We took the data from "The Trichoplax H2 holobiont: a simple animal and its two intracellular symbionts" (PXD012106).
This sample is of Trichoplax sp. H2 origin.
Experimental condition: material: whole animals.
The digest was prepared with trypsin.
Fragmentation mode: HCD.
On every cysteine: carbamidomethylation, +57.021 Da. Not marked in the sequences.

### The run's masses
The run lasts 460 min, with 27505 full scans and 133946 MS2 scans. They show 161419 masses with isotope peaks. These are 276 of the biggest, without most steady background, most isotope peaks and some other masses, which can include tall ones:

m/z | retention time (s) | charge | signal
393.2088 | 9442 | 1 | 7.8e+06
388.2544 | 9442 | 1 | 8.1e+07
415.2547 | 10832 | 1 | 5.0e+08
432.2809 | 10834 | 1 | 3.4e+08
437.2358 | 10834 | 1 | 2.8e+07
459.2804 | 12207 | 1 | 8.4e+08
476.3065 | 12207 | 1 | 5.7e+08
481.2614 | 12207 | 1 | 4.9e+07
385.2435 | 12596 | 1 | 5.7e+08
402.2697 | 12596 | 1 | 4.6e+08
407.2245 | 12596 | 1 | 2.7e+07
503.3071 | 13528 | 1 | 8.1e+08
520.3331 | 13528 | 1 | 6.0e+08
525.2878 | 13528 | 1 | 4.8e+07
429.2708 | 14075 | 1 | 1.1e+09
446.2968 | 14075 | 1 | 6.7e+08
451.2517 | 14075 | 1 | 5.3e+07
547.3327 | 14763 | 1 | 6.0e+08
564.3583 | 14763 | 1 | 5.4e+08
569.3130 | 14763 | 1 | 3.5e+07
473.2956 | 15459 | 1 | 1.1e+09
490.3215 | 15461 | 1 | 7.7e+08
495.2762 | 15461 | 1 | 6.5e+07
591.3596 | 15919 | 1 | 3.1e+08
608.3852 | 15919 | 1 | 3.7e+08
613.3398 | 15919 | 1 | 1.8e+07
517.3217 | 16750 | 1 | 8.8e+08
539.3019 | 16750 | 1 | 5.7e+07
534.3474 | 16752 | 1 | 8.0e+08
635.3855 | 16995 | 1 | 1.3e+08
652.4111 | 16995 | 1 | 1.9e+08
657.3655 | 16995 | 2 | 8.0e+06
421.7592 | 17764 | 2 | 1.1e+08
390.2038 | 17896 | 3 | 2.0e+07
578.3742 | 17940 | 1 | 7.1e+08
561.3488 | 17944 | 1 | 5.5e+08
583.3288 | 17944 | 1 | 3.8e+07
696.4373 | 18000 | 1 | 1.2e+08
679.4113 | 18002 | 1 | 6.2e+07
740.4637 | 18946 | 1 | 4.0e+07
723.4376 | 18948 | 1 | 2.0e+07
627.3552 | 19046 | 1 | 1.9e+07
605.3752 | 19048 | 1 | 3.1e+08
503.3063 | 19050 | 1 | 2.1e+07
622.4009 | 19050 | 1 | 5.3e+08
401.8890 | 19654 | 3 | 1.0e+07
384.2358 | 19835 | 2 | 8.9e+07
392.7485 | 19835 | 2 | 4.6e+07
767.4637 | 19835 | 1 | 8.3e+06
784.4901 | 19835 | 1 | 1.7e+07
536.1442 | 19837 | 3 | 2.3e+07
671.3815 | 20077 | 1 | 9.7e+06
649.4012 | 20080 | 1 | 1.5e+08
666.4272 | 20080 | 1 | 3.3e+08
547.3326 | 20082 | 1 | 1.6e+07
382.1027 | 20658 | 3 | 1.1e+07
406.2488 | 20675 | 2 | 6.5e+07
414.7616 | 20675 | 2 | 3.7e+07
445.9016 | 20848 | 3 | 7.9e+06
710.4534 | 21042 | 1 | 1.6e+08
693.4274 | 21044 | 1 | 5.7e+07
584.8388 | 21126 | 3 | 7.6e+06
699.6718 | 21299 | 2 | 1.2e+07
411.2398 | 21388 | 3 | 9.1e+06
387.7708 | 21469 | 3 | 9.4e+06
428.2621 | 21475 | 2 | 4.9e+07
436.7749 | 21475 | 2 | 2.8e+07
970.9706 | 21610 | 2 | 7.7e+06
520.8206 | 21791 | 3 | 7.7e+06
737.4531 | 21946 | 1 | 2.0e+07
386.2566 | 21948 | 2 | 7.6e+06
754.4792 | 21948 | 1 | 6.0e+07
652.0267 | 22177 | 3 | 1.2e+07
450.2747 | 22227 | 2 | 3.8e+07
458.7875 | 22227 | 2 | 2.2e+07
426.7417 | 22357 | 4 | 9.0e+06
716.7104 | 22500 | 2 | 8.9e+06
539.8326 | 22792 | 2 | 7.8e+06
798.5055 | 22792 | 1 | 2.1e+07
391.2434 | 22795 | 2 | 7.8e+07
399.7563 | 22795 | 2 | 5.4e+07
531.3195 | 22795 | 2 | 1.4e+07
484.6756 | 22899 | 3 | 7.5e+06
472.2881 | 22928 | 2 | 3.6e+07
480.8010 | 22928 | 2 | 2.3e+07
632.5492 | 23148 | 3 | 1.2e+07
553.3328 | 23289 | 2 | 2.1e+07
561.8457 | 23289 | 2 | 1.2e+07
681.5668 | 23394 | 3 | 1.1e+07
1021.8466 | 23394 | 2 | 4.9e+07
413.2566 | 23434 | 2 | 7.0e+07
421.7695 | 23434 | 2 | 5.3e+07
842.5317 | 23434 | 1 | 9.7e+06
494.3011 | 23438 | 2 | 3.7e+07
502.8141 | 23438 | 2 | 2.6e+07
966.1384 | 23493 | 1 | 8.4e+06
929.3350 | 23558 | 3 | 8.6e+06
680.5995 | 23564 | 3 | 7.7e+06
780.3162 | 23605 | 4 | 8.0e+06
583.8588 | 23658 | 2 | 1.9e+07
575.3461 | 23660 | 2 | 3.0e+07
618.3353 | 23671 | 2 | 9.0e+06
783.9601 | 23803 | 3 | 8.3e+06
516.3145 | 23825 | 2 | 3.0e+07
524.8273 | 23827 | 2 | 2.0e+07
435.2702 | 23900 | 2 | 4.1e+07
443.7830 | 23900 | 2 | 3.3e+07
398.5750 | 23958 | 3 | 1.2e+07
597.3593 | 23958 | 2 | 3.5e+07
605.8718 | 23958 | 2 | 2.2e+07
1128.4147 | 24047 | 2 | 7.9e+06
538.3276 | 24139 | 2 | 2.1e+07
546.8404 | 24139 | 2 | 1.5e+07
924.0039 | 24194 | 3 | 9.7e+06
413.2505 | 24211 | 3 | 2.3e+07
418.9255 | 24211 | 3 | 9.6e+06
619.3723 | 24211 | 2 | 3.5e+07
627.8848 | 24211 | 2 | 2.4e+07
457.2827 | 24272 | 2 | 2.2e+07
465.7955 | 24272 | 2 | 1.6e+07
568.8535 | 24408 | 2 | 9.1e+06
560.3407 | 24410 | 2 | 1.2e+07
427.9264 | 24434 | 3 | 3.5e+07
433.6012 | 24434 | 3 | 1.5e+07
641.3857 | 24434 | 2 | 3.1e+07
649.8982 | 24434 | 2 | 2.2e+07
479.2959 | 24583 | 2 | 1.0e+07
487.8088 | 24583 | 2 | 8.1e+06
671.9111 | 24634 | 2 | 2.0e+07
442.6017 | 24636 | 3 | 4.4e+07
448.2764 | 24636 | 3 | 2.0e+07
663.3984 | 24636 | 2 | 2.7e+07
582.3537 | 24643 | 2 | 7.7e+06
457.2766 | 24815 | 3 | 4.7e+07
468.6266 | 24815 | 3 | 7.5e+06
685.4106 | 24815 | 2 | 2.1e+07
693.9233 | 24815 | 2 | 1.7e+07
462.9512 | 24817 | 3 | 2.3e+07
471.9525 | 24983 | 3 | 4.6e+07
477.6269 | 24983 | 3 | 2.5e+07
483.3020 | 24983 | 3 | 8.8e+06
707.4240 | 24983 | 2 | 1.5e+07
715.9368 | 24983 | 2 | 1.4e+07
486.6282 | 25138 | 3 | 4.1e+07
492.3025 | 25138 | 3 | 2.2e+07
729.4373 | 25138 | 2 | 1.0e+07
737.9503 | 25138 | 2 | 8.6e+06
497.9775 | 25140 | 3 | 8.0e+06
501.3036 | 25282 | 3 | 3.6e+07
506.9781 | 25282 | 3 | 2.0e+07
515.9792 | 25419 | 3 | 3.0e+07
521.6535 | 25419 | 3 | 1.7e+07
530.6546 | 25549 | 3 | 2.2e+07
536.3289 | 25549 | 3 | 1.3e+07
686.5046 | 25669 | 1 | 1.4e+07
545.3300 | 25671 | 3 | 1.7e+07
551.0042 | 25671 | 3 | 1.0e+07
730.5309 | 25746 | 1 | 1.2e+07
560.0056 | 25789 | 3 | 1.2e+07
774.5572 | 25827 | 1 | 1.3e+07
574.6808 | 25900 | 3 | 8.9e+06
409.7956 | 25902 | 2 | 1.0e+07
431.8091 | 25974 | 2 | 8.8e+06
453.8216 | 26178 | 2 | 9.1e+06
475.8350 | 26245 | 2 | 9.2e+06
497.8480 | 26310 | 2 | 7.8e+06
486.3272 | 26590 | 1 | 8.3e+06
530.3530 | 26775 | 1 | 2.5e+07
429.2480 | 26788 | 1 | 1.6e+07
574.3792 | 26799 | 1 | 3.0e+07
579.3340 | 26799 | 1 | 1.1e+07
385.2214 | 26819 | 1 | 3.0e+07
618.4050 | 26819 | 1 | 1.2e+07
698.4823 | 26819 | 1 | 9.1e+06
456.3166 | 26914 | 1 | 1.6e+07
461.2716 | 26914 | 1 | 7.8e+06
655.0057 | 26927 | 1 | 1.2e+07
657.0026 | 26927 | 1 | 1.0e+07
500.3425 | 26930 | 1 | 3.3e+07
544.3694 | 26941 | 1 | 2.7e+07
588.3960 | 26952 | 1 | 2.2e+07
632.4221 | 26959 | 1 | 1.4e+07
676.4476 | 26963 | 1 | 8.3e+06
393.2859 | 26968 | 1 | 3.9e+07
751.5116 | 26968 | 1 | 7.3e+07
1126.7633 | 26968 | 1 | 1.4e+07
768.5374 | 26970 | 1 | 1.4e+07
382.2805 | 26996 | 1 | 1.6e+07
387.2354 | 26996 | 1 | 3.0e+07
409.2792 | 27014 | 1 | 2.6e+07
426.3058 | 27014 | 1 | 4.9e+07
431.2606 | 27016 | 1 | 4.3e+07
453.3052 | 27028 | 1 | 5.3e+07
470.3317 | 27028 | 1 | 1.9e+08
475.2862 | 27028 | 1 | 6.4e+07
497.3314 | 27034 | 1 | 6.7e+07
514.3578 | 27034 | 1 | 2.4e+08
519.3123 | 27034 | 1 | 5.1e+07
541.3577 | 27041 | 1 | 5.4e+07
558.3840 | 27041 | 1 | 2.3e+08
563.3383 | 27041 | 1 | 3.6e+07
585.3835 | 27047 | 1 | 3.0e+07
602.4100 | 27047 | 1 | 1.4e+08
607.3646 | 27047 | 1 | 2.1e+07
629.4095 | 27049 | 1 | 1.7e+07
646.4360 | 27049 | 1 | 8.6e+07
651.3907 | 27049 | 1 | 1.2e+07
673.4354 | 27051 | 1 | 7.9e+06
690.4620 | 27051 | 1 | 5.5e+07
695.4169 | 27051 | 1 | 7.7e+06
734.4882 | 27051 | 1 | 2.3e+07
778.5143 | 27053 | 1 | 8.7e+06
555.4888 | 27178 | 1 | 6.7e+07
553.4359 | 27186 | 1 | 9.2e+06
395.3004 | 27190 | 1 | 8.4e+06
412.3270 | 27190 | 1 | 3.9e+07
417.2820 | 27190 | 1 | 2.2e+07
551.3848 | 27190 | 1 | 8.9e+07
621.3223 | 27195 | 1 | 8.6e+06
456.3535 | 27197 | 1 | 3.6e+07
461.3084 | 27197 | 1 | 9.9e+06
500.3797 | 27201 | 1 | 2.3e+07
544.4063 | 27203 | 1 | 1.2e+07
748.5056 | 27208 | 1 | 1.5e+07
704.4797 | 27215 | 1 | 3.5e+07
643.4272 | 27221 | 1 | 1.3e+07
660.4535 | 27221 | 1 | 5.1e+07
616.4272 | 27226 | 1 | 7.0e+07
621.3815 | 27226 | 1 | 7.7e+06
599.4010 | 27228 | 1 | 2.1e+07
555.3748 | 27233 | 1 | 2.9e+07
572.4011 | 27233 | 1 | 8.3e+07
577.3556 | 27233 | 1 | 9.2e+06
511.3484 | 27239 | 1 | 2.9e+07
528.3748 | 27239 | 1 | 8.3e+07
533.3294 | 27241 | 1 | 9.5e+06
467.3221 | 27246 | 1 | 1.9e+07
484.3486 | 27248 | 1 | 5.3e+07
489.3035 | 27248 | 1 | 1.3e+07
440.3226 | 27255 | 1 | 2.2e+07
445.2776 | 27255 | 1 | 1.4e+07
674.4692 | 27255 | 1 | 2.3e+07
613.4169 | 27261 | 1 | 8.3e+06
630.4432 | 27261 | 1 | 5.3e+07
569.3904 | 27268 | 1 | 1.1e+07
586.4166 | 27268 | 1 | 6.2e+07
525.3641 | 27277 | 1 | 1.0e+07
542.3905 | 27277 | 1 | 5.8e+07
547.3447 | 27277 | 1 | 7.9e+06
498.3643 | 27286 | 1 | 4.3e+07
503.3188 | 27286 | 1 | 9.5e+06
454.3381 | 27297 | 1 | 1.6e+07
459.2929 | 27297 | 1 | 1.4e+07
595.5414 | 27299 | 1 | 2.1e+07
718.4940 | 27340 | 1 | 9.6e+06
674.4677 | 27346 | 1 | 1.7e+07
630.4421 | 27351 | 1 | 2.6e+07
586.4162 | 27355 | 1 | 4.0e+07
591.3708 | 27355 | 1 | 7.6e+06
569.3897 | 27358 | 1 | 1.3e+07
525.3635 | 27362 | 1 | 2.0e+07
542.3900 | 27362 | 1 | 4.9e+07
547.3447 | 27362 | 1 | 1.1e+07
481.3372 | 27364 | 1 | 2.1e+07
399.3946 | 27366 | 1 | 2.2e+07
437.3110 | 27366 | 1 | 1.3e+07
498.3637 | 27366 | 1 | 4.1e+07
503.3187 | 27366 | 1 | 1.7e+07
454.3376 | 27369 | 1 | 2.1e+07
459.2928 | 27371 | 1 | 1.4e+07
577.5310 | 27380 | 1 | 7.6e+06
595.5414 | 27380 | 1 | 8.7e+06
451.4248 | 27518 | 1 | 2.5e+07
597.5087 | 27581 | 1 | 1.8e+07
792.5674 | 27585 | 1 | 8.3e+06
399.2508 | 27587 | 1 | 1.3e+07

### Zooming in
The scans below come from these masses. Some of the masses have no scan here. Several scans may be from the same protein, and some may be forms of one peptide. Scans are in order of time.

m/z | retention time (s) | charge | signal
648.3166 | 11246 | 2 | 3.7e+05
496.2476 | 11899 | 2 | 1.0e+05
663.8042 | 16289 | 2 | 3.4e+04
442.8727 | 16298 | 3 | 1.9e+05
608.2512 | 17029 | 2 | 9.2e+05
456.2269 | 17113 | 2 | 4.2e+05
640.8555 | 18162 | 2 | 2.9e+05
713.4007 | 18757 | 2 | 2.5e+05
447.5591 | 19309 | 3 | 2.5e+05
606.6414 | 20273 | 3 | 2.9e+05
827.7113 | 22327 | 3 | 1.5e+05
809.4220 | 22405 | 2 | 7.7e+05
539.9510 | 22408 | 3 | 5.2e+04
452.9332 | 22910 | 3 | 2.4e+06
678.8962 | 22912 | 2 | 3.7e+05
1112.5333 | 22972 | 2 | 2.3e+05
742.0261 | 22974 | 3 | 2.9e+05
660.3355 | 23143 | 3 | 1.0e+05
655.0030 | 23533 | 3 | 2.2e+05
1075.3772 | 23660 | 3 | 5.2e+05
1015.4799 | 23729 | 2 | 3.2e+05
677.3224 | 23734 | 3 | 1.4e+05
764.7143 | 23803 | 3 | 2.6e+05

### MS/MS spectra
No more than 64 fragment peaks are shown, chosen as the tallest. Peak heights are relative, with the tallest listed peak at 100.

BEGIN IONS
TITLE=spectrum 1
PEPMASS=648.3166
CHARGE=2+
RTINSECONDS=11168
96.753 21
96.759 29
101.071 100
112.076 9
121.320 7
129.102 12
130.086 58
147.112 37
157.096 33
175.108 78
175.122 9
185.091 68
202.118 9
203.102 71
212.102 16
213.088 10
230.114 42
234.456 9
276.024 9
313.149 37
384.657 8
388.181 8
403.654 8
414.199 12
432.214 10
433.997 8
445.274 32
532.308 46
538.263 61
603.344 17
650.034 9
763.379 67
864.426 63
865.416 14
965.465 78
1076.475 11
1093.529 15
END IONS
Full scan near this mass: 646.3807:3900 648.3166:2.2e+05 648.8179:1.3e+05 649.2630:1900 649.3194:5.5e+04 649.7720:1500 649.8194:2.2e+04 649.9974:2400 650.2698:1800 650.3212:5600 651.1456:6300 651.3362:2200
Match: TTQTTCASGQLK 99%
Protein: MAM domain-containing protein (TRIADDRAFT_64188, B3S5U0, Trichoplax adhaerens)
Peak identities:
mz,ion
147.11,y1
445.27,y4
532.31,y5
603.34,y6
763.38,y7
864.43,y8
965.47,y9
1093.53,y10
203.10,b2
432.21,b4
129.10,y1-H2O
130.09,y1-NH3
538.26,y10-H2O^2
185.09,b2-H2O
313.15,b3-H2O
414.20,b4-H2O
175.11,a2
202.12,TQ-CO internal
212.10,TQ-H2O internal
230.11,TQ internal
101.07,Q immonium

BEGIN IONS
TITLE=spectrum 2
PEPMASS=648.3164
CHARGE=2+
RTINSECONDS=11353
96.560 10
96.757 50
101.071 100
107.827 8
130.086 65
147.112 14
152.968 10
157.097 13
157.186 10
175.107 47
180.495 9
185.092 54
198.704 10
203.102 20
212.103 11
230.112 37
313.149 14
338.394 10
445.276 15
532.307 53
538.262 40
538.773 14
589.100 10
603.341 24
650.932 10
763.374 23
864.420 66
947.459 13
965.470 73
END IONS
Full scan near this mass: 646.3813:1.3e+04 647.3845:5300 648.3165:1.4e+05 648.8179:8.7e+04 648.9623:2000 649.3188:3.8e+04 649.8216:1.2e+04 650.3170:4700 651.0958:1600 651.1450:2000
The same precursor as scan 1, but 3 min later. Shared peaks include scan 1's b2, y1, y4, y5, y6, y7, y8 and y9.
Match: TTQTTCASGQLK 99%
Protein: MAM domain-containing protein (TRIADDRAFT_64188, B3S5U0, Trichoplax adhaerens)
Peak identities:
mz,ion
147.11,y1
445.28,y4
532.31,y5
603.34,y6
763.37,y7
864.42,y8
965.47,y9
203.10,b2
130.09,y1-NH3
947.46,y9-H2O
538.26,y10-H2O^2
185.09,b2-H2O
313.15,b3-H2O
175.11,a2
212.10,TQ-H2O internal
230.11,TQ internal
101.07,Q immonium

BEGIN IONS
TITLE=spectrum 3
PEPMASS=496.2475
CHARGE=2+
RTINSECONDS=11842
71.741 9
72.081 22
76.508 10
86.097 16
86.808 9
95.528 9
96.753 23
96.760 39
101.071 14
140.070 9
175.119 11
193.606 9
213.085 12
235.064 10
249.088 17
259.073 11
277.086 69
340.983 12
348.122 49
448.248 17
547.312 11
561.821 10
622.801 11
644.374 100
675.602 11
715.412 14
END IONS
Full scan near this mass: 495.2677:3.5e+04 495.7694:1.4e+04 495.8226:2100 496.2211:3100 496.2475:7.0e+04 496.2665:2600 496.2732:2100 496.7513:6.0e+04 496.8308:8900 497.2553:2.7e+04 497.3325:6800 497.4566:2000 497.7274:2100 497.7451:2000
Match: M[+15.9949]EAPVVSSR 99%
Protein: MAM domain-containing protein (TRIADDRAFT_64188, B3S5U0, Trichoplax adhaerens)
Peak identities:
mz,ion
175.12,y1
448.25,y4
547.31,y5
644.37,y6
715.41,y7
277.09,b2
348.12,b3
213.09,b2-CH4SO
259.07,b2-H2O
249.09,a2
72.08,V immonium

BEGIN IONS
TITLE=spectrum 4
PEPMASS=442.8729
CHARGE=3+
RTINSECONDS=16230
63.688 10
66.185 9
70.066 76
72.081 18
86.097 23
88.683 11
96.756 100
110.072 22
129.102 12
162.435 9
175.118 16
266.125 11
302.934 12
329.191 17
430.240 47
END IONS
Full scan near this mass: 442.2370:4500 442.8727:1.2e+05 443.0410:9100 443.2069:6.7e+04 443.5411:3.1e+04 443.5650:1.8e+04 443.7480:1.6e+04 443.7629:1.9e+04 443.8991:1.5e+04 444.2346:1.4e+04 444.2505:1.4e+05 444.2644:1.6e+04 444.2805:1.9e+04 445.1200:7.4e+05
Match: HQGPTSSSDTGPR 90%
Protein: MAM domain-containing protein (TRIADDRAFT_64188, B3S5U0, Trichoplax adhaerens)
Peak identities:
mz,ion
175.12,y1
329.19,y3
430.24,y4
266.13,b2
70.07,P immonium
110.07,H immonium

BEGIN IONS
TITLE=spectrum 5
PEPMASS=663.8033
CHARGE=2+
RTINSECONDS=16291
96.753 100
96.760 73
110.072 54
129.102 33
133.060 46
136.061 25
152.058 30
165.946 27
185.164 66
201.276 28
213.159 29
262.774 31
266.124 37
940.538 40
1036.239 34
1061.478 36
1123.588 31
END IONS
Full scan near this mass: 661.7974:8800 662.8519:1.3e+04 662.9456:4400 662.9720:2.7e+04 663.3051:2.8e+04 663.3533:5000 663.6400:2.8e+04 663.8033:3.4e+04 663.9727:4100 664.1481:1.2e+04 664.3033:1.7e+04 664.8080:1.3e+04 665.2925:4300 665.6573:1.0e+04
Match: HQGPTSSSDTGPR 60%
Protein: MAM domain-containing protein (TRIADDRAFT_64188, B3S5U0, Trichoplax adhaerens), if the peptide is right
Peak identities:
mz,ion
1061.48,y11
266.12,b2
110.07,H immonium

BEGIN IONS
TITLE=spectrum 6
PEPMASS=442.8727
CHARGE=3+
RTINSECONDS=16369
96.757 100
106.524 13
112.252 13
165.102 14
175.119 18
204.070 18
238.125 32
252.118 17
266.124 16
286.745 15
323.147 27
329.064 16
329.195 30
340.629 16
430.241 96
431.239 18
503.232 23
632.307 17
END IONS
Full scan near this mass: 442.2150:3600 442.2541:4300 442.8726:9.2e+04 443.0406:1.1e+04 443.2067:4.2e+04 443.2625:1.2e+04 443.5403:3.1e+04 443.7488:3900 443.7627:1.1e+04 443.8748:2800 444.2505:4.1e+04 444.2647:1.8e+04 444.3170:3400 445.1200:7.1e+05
The same precursor as scan 4, but 2 min later. Recurring here: that scan's b2, y1, y3 and y4.
Match: HQGPTSSSDTGPR 99%
Protein: MAM domain-containing protein (TRIADDRAFT_64188, B3S5U0, Trichoplax adhaerens)
Peak identities:
mz,ion
175.12,y1
329.20,y3
165.10,y3^2
430.24,y4
632.31,y6
266.12,b2
323.15,b3
503.23,b5-H2O
252.12,b5-H2O^2

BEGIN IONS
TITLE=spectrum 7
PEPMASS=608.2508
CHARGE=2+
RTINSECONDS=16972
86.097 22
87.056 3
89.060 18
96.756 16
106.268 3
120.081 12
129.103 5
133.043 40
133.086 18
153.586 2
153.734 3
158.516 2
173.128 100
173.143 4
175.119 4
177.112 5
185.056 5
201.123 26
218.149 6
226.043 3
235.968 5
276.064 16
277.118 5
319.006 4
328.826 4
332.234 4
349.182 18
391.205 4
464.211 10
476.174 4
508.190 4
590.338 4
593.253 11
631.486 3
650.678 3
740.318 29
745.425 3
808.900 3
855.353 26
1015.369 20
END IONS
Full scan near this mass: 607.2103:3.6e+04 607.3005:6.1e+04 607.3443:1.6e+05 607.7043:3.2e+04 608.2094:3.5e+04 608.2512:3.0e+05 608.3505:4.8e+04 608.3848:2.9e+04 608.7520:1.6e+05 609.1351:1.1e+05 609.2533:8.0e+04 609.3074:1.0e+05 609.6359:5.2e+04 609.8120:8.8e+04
Match: SLCDFEDSSR 99%
Protein: MAM domain-containing protein (TRIADDRAFT_64188, B3S5U0, Trichoplax adhaerens)
Peak identities:
mz,ion
175.12,y1
349.18,y3
464.21,y4
593.25,y5
740.32,y6
855.35,y7
1015.37,y8
508.19,y8^2
201.12,b2
476.17,b4
173.13,a2
276.06,CD internal
277.12,FE internal
86.10,L/I immonium
120.08,F immonium
133.04,C(cam) immonium

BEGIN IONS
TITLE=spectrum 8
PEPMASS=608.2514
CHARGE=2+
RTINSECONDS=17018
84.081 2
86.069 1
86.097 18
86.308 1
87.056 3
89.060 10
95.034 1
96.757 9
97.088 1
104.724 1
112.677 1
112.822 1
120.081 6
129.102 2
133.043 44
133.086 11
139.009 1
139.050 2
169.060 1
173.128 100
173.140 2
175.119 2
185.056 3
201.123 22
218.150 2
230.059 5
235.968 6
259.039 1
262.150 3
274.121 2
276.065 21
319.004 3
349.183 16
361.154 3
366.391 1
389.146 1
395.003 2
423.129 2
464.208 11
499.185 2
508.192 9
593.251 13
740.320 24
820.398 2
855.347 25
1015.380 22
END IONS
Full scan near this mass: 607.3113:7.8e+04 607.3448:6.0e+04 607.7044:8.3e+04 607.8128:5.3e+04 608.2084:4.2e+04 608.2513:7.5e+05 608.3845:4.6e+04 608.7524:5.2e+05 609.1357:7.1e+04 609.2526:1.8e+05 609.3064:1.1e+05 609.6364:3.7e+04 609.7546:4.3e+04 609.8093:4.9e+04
Same precursor as scan 7. Shared peaks include that scan's y1, y3, y4, y5, y6, y7, y8 and y8^2.
Match: SLCDFEDSSR 99%
Protein: MAM domain-containing protein (TRIADDRAFT_64188, B3S5U0, Trichoplax adhaerens)
Peak identities:
mz,ion
175.12,y1
262.15,y2
349.18,y3
464.21,y4
593.25,y5
740.32,y6
855.35,y7
1015.38,y8
508.19,y8^2
201.12,b2
361.15,b3
499.19,y8-H2O^2
173.13,a2
274.12,LC internal
276.07,CD internal
389.15,LCD internal
86.10,L/I immonium
120.08,F immonium
133.04,C(cam) immonium

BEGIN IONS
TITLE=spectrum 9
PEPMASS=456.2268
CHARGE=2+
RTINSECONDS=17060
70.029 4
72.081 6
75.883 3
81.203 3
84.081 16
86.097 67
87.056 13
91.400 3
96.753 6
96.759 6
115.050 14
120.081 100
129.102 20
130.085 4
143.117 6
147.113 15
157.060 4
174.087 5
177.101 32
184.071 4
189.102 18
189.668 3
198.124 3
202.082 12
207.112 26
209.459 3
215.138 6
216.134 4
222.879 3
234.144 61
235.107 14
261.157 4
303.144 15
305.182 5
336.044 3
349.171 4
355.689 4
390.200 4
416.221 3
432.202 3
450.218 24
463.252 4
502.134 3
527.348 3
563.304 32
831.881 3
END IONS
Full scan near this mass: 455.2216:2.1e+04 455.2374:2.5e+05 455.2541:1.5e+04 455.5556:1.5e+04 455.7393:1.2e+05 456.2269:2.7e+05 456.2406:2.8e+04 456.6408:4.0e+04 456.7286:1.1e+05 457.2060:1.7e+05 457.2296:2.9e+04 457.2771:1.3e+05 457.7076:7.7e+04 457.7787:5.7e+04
Match: GGSFLTDSK 99%
Protein: MAM domain-containing protein (TRIADDRAFT_64188, B3S5U0, Trichoplax adhaerens)
Peak identities:
mz,ion
147.11,y1
234.14,y2
349.17,y3
450.22,y4
563.30,y5
355.69,y6^2
115.05,b2
202.08,b3
129.10,y1-H2O
130.09,y1-NH3
216.13,y2-H2O
390.20,y7-H2O^2
184.07,b3-H2O
87.06,a2
174.09,a3
207.11,SF-CO internal
215.14,LT internal
235.11,SF internal
261.16,FL internal
84.08,K-NH3 immonium
86.10,L/I immonium
120.08,F immonium

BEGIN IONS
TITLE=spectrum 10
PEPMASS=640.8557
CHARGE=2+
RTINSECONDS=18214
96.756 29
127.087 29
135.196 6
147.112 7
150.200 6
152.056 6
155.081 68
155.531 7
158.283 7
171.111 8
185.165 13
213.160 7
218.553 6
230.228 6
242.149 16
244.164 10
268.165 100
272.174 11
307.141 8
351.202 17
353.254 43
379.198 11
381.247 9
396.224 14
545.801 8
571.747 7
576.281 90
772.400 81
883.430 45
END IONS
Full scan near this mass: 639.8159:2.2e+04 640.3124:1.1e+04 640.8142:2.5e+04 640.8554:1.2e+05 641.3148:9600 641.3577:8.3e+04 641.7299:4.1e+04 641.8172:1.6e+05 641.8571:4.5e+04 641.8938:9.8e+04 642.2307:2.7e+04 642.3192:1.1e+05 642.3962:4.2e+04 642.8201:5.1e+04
Match: GPLIQPVPATCK 99%
Protein: MAM domain-containing protein (TRIADDRAFT_64188, B3S5U0, Trichoplax adhaerens)
Peak identities:
mz,ion
147.11,y1
307.14,y2
576.28,y5
772.40,y7
155.08,b2
268.17,b3
381.25,b4
883.43,y8-NH3
127.09,a2
353.25,a4
242.15,IQ internal

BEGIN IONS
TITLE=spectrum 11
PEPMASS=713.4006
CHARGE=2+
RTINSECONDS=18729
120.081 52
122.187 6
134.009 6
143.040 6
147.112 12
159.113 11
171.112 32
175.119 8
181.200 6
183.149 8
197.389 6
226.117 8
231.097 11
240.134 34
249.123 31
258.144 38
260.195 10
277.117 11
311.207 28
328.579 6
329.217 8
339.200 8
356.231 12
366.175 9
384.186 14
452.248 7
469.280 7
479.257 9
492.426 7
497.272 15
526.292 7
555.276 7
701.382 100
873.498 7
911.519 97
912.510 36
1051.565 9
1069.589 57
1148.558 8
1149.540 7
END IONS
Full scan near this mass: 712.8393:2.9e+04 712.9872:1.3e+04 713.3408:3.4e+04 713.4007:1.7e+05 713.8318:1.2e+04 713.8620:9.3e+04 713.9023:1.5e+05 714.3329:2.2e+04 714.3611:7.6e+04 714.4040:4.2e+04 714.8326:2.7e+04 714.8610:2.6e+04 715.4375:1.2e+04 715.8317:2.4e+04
Match: IGSVGTPIPNTELK 99%
Protein: Luciferin 4-monooxygenase (TRIADDRAFT_29779, B3S5F9, Trichoplax adhaerens)
Peak identities:
mz,ion
147.11,y1
260.20,y2
701.38,y6
911.52,y8
1069.59,y10
171.11,b2
258.14,b3
1051.57,y10-H2O
526.29,y10-H2O^2
240.13,b3-H2O
339.20,b4-H2O
497.27,b6-H2O
231.10,TE internal
555.28,PNTEL internal

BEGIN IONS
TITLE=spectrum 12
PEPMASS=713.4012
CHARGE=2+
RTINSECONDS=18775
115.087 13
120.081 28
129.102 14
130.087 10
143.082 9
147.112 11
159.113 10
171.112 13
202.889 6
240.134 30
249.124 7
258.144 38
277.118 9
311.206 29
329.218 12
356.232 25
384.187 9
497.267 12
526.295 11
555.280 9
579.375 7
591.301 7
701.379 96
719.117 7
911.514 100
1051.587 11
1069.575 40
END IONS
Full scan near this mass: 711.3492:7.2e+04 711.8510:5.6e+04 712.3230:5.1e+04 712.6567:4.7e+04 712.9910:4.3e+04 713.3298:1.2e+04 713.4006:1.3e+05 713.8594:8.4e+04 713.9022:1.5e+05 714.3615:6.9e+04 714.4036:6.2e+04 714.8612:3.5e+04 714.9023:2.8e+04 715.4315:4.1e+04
Same precursor as scan 11. Shared peaks include that scan's b2, b3, y1, y6, y8 and y10.
Match: IGSVGTPIPNTELK 90%
Protein: Luciferin 4-monooxygenase (TRIADDRAFT_29779, B3S5F9, Trichoplax adhaerens)
Peak identities:
mz,ion
147.11,y1
701.38,y6
911.51,y8
1069.58,y10
171.11,b2
258.14,b3
129.10,y1-H2O
130.09,y1-NH3
526.30,y10-H2O^2
240.13,b3-H2O
497.27,b6-H2O

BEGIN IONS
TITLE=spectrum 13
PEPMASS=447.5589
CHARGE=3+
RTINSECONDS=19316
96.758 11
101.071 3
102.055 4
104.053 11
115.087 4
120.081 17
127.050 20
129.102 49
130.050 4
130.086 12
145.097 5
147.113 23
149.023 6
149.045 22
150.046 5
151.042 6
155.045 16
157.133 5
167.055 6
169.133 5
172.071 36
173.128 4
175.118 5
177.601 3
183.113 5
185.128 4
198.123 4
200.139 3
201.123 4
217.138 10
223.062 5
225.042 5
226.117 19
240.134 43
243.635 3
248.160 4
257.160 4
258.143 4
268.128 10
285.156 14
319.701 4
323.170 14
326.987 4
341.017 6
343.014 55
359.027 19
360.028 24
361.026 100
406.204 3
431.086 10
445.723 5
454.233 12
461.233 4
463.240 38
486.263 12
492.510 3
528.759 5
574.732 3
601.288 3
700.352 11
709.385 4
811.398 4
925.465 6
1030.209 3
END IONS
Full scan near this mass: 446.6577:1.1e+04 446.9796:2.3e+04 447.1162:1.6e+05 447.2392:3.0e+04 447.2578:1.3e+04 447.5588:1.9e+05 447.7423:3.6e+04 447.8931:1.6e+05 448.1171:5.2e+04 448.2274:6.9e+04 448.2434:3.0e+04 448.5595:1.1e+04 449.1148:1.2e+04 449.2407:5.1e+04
Match: GNIMPQVDHTTK 99%
Protein: MAM domain-containing protein (TRIADDRAFT_64188, B3S5U0, Trichoplax adhaerens)
Peak identities:
mz,ion
147.11,y1
248.16,y2
486.26,y4
243.64,y4^2
601.29,y5
700.35,y6
925.47,y8
463.24,y8^2
528.76,y9^2
172.07,b2
285.16,b3
129.10,y1-H2O
130.09,y1-NH3
811.40,y7-NH3
406.20,y7-NH3^2
454.23,y8-H2O^2
155.05,b2-NH3
268.13,b3-NH3
257.16,a3
101.07,Q immonium
104.05,M immonium

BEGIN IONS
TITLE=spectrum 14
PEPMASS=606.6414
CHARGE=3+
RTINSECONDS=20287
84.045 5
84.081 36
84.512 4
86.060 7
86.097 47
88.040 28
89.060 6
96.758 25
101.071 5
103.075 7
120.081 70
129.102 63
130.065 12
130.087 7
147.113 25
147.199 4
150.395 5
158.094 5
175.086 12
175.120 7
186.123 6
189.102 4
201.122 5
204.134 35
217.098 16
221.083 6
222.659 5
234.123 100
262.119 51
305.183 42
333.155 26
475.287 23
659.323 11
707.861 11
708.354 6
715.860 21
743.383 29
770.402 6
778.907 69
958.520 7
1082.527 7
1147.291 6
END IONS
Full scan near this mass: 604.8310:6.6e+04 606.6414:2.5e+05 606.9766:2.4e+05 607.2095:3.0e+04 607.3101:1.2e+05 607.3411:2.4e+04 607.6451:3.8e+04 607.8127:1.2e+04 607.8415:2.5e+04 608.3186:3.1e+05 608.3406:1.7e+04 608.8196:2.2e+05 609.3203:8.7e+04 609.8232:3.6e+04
Match: NFAANADRPAVTDGITGK 90%
Protein: Luciferin 4-monooxygenase (TRIADDRAFT_29779, B3S5F9, Trichoplax adhaerens)
Peak identities:
mz,ion
147.11,y1
204.13,y2
305.18,y3
475.29,y5
958.52,y10
707.86,y14^2
743.38,y15^2
778.91,y16^2
262.12,b2
333.16,b3
129.10,y1-H2O
130.09,y1-NH3
186.12,y2-H2O
201.12,y4-NH3^2
234.12,a2
84.08,K-NH3 immonium
86.10,L/I immonium
88.04,D immonium
120.08,F immonium

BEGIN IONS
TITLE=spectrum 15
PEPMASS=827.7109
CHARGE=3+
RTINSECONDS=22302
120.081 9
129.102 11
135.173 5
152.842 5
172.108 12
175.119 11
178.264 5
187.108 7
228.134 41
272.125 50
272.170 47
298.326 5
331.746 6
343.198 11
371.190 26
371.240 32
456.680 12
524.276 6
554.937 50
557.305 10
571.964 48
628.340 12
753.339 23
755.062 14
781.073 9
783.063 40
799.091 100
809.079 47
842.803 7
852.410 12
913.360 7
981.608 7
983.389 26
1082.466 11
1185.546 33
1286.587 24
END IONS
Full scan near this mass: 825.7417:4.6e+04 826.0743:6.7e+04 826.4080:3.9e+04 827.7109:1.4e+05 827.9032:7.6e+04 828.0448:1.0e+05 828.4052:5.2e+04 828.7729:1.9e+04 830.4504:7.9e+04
Match: CHEDIADAAVIGIDDEEAGEVPR 90%
Protein: Luciferin 4-monooxygenase (TRIADDRAFT_29779, B3S5F9, Trichoplax adhaerens)
Peak identities:
mz,ion
175.12,y1
272.17,y2
371.24,y3
557.31,y5
628.34,y6
1286.59,y12
456.68,b8^2
983.39,b9
1082.47,b10
Likely interfering peptide: GVDVVFDAVGGDTFEK [z=2] - b3 272.13, b4 371.19, y7 753.34, y8 852.41, y11 1185.55

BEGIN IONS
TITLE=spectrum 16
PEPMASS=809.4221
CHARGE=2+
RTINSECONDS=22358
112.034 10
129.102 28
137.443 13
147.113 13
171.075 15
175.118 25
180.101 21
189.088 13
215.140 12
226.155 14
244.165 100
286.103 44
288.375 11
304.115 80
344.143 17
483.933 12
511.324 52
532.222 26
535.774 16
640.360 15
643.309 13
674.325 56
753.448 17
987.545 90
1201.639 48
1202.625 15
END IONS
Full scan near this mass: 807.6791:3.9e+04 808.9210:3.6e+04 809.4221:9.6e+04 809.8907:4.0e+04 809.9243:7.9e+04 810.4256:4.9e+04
Match: TSDLDVSFIEGPIPK 99%
Protein: MAM domain-containing protein (TRIADDRAFT_64188, B3S5U0, Trichoplax adhaerens)
Peak identities:
mz,ion
147.11,y1
244.17,y2
511.32,y5
640.36,y6
753.45,y7
987.55,y9
1201.64,y11
189.09,b2
304.12,b3
532.22,b5
129.10,y1-H2O
226.16,y2-H2O
171.08,b2-H2O
286.10,b3-H2O
344.14,DLD internal

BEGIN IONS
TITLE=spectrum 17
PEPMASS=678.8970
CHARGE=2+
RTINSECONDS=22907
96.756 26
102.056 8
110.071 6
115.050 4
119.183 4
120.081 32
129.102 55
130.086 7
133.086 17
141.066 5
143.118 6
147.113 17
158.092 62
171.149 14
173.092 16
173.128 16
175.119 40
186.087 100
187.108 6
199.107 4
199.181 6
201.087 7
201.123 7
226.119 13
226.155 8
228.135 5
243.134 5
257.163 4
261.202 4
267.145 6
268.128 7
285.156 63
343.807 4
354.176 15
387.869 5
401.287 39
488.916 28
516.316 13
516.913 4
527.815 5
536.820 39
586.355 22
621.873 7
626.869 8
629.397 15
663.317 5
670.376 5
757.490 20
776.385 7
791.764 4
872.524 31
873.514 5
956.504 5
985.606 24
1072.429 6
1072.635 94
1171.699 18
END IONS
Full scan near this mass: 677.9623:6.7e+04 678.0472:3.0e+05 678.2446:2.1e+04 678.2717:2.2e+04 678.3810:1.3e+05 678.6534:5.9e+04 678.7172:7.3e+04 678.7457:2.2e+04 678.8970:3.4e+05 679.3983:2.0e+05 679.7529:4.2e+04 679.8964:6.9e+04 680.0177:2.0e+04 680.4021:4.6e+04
Match: NAVSLDKLDLLR 99%
Protein: MAM domain-containing protein (TRIADDRAFT_64188, B3S5U0, Trichoplax adhaerens)
Peak identities:
mz,ion
175.12,y1
401.29,y3
516.32,y4
629.40,y5
757.49,y6
872.52,y7
985.61,y8
1072.64,y9
536.82,y9^2
1171.70,y10
586.36,y10^2
621.87,y11^2
186.09,b2
285.16,b3
956.50,b9
527.82,y9-H2O^2
267.15,b3-H2O
268.13,b3-NH3
354.18,b4-H2O
158.09,a2
257.16,a3
670.38,p-NH3^2
173.13,SL-CO internal
187.11,VS internal
201.12,SL internal

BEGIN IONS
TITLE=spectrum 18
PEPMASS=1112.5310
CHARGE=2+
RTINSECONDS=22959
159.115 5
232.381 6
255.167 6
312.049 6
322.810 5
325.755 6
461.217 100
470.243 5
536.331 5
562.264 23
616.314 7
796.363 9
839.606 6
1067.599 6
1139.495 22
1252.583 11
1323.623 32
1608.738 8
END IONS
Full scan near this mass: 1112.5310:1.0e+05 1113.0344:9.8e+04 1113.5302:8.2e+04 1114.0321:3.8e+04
Match: VGPSFQGDIAIDDISFTPGCK 90%
Protein: MAM domain-containing protein (TRIADDRAFT_64188, B3S5U0, Trichoplax adhaerens)
Peak identities:
mz,ion
461.22,y4
562.26,y5
796.36,y7
1139.50,y10
1252.58,y11
1323.62,y12
1608.74,y15
470.24,b5-H2O

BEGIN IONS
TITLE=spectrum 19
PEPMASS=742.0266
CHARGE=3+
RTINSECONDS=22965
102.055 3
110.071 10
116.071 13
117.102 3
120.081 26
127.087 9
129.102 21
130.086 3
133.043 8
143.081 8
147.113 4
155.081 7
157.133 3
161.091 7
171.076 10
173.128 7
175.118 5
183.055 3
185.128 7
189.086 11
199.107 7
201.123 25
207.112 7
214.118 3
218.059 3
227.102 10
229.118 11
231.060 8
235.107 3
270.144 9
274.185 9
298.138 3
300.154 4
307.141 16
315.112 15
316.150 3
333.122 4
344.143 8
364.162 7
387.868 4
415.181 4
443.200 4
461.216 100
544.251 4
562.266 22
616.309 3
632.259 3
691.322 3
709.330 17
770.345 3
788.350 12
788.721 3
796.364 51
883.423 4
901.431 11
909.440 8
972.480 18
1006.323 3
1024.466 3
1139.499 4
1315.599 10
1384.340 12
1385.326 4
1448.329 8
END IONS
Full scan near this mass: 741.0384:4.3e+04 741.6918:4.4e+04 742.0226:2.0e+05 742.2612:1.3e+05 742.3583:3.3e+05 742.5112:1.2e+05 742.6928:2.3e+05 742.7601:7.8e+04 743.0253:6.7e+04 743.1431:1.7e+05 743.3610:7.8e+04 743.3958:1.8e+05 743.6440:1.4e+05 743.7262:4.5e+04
The same neutral mass as scan 18, at another charge and at about the same time. The peaks in common include scan 18's y4, y5, y7 and y10.
Match: VGPSFQGDIAIDDISFTPGCK 99%
Protein: MAM domain-containing protein (TRIADDRAFT_64188, B3S5U0, Trichoplax adhaerens)
Peak identities:
mz,ion
147.11,y1
307.14,y2
364.16,y3
461.22,y4
562.27,y5
709.33,y6
796.36,y7
909.44,y8
1024.47,y9
1139.50,y10
616.31,b6
788.35,b8
901.43,b9
972.48,b10
1315.60,b13
130.09,y1-NH3
544.25,y5-H2O
691.32,y6-H2O
770.35,b8-H2O
883.42,b9-H2O
129.10,a2
127.09,GP-CO internal
155.08,GP internal
157.13,IA-CO internal
173.13,IS-CO internal
185.13,IA internal
199.11,TP internal
201.12,IS internal
207.11,SF-CO internal
218.06,GC internal
229.12,DI internal
231.06,DD internal
235.11,SF internal
298.14,DIS-H2O internal
300.15,DIA internal
315.11,PGC internal
316.15,DIS internal
344.14,IDD internal
415.18,AIDD internal
120.08,F immonium
133.04,C(cam) immonium

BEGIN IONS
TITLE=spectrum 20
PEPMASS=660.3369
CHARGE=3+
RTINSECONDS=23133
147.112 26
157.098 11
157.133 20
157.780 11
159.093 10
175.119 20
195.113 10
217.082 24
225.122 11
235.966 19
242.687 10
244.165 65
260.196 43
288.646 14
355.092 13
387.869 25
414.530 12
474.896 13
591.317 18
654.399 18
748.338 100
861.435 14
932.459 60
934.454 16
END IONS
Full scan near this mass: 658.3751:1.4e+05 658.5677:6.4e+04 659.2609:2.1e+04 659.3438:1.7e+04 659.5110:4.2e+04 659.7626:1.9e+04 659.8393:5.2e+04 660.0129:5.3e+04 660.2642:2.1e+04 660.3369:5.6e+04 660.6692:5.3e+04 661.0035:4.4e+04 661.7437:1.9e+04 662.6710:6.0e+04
Match: RGSGFAGDIALDDISM[+15.9949]IPK 90%
Protein: MAM domain-containing protein (TRIADDRAFT_64188, B3S5U0, Trichoplax adhaerens)
Peak identities:
mz,ion
147.11,y1
244.17,y2
591.32,y5
934.45,y8
288.65,b6^2
748.34,b8
932.46,b10

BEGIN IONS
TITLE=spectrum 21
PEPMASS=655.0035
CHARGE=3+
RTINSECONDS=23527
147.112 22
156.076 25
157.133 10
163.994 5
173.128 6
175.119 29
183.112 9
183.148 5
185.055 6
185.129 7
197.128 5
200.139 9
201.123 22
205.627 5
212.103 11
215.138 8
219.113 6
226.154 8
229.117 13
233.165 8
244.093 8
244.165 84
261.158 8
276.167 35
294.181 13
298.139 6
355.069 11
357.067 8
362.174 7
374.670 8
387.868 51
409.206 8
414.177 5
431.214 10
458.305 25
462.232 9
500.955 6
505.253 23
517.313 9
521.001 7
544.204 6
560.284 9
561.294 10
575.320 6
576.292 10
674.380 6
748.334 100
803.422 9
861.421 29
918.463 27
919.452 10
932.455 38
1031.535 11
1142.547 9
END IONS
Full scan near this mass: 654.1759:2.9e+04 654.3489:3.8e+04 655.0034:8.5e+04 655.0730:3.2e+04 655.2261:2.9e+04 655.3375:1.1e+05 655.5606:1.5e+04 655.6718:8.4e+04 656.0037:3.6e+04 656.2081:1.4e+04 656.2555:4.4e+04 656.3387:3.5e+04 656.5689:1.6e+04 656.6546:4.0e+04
Compared with scan 20, this peptide measures about 16.00 Da lighter. Recurring here: that scan's b8, b10, y1 and y2. Shifted by that mass: that scan's y5 to 575.32, y8 to 918.46.
Match: RGSGFAGDIALDDISMIPK 99%
Protein: MAM domain-containing protein (TRIADDRAFT_64188, B3S5U0, Trichoplax adhaerens)
Peak identities:
mz,ion
147.11,y1
244.17,y2
575.32,y5
803.42,y7
918.46,y8
1031.54,y9
505.25,b5
576.29,b6
748.33,b8
374.67,b8^2
861.42,b9
431.21,b9^2
932.46,b10
226.15,y2-H2O
1142.55,b12-H2O
157.13,IA-CO internal
173.13,IS-CO internal
183.11,IS-H2O internal
185.13,IA internal
201.12,IS internal
219.11,FA internal
229.12,DI internal
244.09,AGD internal

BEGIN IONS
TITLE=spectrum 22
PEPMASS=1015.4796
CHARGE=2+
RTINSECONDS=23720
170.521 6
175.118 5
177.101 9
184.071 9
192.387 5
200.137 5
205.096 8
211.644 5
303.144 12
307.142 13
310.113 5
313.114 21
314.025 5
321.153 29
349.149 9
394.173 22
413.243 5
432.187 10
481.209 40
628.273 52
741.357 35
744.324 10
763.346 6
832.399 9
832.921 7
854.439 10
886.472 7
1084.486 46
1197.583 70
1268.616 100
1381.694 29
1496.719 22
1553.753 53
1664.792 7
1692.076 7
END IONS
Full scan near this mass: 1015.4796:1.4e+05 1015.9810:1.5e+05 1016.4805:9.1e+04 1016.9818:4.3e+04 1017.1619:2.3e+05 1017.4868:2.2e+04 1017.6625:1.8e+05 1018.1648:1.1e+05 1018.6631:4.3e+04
Match: GSGFQGDIALDDLLFSSCK 99%
Protein: MAM domain-containing protein (TRIADDRAFT_64188, B3S5U0, Trichoplax adhaerens)
Peak identities:
mz,ion
307.14,y2
394.17,y3
481.21,y4
628.27,y5
741.36,y6
854.44,y7
1084.49,y9
1197.58,y10
1268.62,y11
1381.69,y12
1496.72,y13
1553.75,y14
349.15,b4
1664.79,y15-NH3
832.40,y15-H2O^2
184.07,b3-H2O
744.32,b8-H2O
321.15,a4
177.10,GF-CO internal
205.10,GF internal

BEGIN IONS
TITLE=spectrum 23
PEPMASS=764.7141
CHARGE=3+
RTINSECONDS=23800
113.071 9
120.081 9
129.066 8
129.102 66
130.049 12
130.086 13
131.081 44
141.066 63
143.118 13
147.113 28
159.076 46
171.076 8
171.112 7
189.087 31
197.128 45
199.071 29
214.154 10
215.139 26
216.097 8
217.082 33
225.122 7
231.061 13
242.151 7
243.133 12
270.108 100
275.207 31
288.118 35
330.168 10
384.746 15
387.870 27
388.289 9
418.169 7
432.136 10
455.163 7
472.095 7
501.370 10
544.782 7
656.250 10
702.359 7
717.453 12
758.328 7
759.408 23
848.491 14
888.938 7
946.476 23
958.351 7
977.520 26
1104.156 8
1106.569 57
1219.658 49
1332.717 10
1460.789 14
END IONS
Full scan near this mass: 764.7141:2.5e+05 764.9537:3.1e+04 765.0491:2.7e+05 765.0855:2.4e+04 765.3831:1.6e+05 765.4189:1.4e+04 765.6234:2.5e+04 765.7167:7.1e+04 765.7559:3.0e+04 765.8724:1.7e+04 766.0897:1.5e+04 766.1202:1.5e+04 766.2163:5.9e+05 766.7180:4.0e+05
Match: ASELDDNSQLLEEMSELIKK 99%
Protein: Pyridoxal-dependent decarboxylase domain-containing protein 1 (TRIADDRAFT_53620, B3RPQ2, Trichoplax adhaerens)
Peak identities:
mz,ion
147.11,y1
275.21,y2
388.29,y3
501.37,y4
717.45,y6
848.49,y7
977.52,y8
1106.57,y9
1219.66,y10
1460.79,y12
946.48,y16^2
159.08,b2
288.12,b3
129.10,y1-H2O
130.09,y1-NH3
544.78,y9-H2O^2
141.07,b2-H2O
270.11,b3-H2O
131.08,a2
189.09,SE-CO internal
199.07,SE-H2O internal
214.15,QL-CO internal
215.14,EL-CO internal
216.10,SQ internal
217.08,SE internal
225.12,EL-H2O internal
231.06,DD internal
242.15,QL internal
243.13,EL internal
432.14,DDNS internal

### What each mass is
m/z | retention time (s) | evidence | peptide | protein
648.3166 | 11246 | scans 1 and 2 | TTQTTCASGQLK | MAM domain-containing protein (B3S5U0)
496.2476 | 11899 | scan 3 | M[+15.9949]EAPVVSSR | MAM domain-containing protein (B3S5U0)
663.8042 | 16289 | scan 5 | HQGPTSSSDTGPR (uncertain) | MAM domain-containing protein (B3S5U0), if the peptide is right
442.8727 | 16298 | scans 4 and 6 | HQGPTSSSDTGPR | MAM domain-containing protein (B3S5U0)
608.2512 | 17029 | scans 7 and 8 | SLCDFEDSSR | MAM domain-containing protein (B3S5U0)
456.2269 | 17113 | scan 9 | GGSFLTDSK | MAM domain-containing protein (B3S5U0)
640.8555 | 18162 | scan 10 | GPLIQPVPATCK | MAM domain-containing protein (B3S5U0)
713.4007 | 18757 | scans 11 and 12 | IGSVGTPIPNTELK | Luciferin 4-monooxygenase (B3S5F9)
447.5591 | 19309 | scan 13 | GNIMPQVDHTTK | MAM domain-containing protein (B3S5U0)
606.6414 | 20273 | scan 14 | NFAANADRPAVTDGITGK | Luciferin 4-monooxygenase (B3S5F9)
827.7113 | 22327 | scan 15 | CHEDIADAAVIGIDDEEAGEVPR | Luciferin 4-monooxygenase (B3S5F9)
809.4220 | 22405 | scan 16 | TSDLDVSFIEGPIPK | MAM domain-containing protein (B3S5U0)
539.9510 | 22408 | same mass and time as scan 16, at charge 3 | TSDLDVSFIEGPIPK | MAM domain-containing protein (B3S5U0)
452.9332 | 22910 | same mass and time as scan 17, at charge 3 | NAVSLDKLDLLR | MAM domain-containing protein (B3S5U0)
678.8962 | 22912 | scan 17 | NAVSLDKLDLLR | MAM domain-containing protein (B3S5U0)
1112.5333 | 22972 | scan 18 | VGPSFQGDIAIDDISFTPGCK | MAM domain-containing protein (B3S5U0)
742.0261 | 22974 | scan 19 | VGPSFQGDIAIDDISFTPGCK | MAM domain-containing protein (B3S5U0)
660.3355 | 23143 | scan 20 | RGSGFAGDIALDDISM[+15.9949]IPK | MAM domain-containing protein (B3S5U0)
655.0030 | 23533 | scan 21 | RGSGFAGDIALDDISMIPK | MAM domain-containing protein (B3S5U0)
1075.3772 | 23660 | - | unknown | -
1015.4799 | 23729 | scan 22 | GSGFQGDIALDDLLFSSCK | MAM domain-containing protein (B3S5U0)
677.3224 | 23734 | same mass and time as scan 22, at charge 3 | GSGFQGDIALDDLLFSSCK | MAM domain-containing protein (B3S5U0)
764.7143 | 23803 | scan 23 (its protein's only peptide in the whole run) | ASELDDNSQLLEEMSELIKK | Pyridoxal-dependent decarboxylase domain-containing protein 1 (B3RPQ2) (rests on one peptide)

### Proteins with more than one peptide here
- Scans 1, 2, 3, 4, 6, 7, 8, 9, 10, 13, 16, 17, 18, 19, 20, 21 and 22: 12 peptides of MAM domain-containing protein (TRIADDRAFT_64188, B3S5U0, Trichoplax adhaerens). These scans cover residues 156-174, 552-564, 691-700, 869-880, 1094-1105, 1154-1168, 1392-1400, 1520-1528, 2047-2058, 2232-2252, 2371-2382 and 2446-2464 of its 4197 residues. Scan 5 may belong here too.
- Scans 11, 12, 14 and 15: 3 peptides of Luciferin 4-monooxygenase (TRIADDRAFT_29779, B3S5F9, Trichoplax adhaerens). These scans cover residues 26-43, 344-357 and 445-467 of its 531 residues.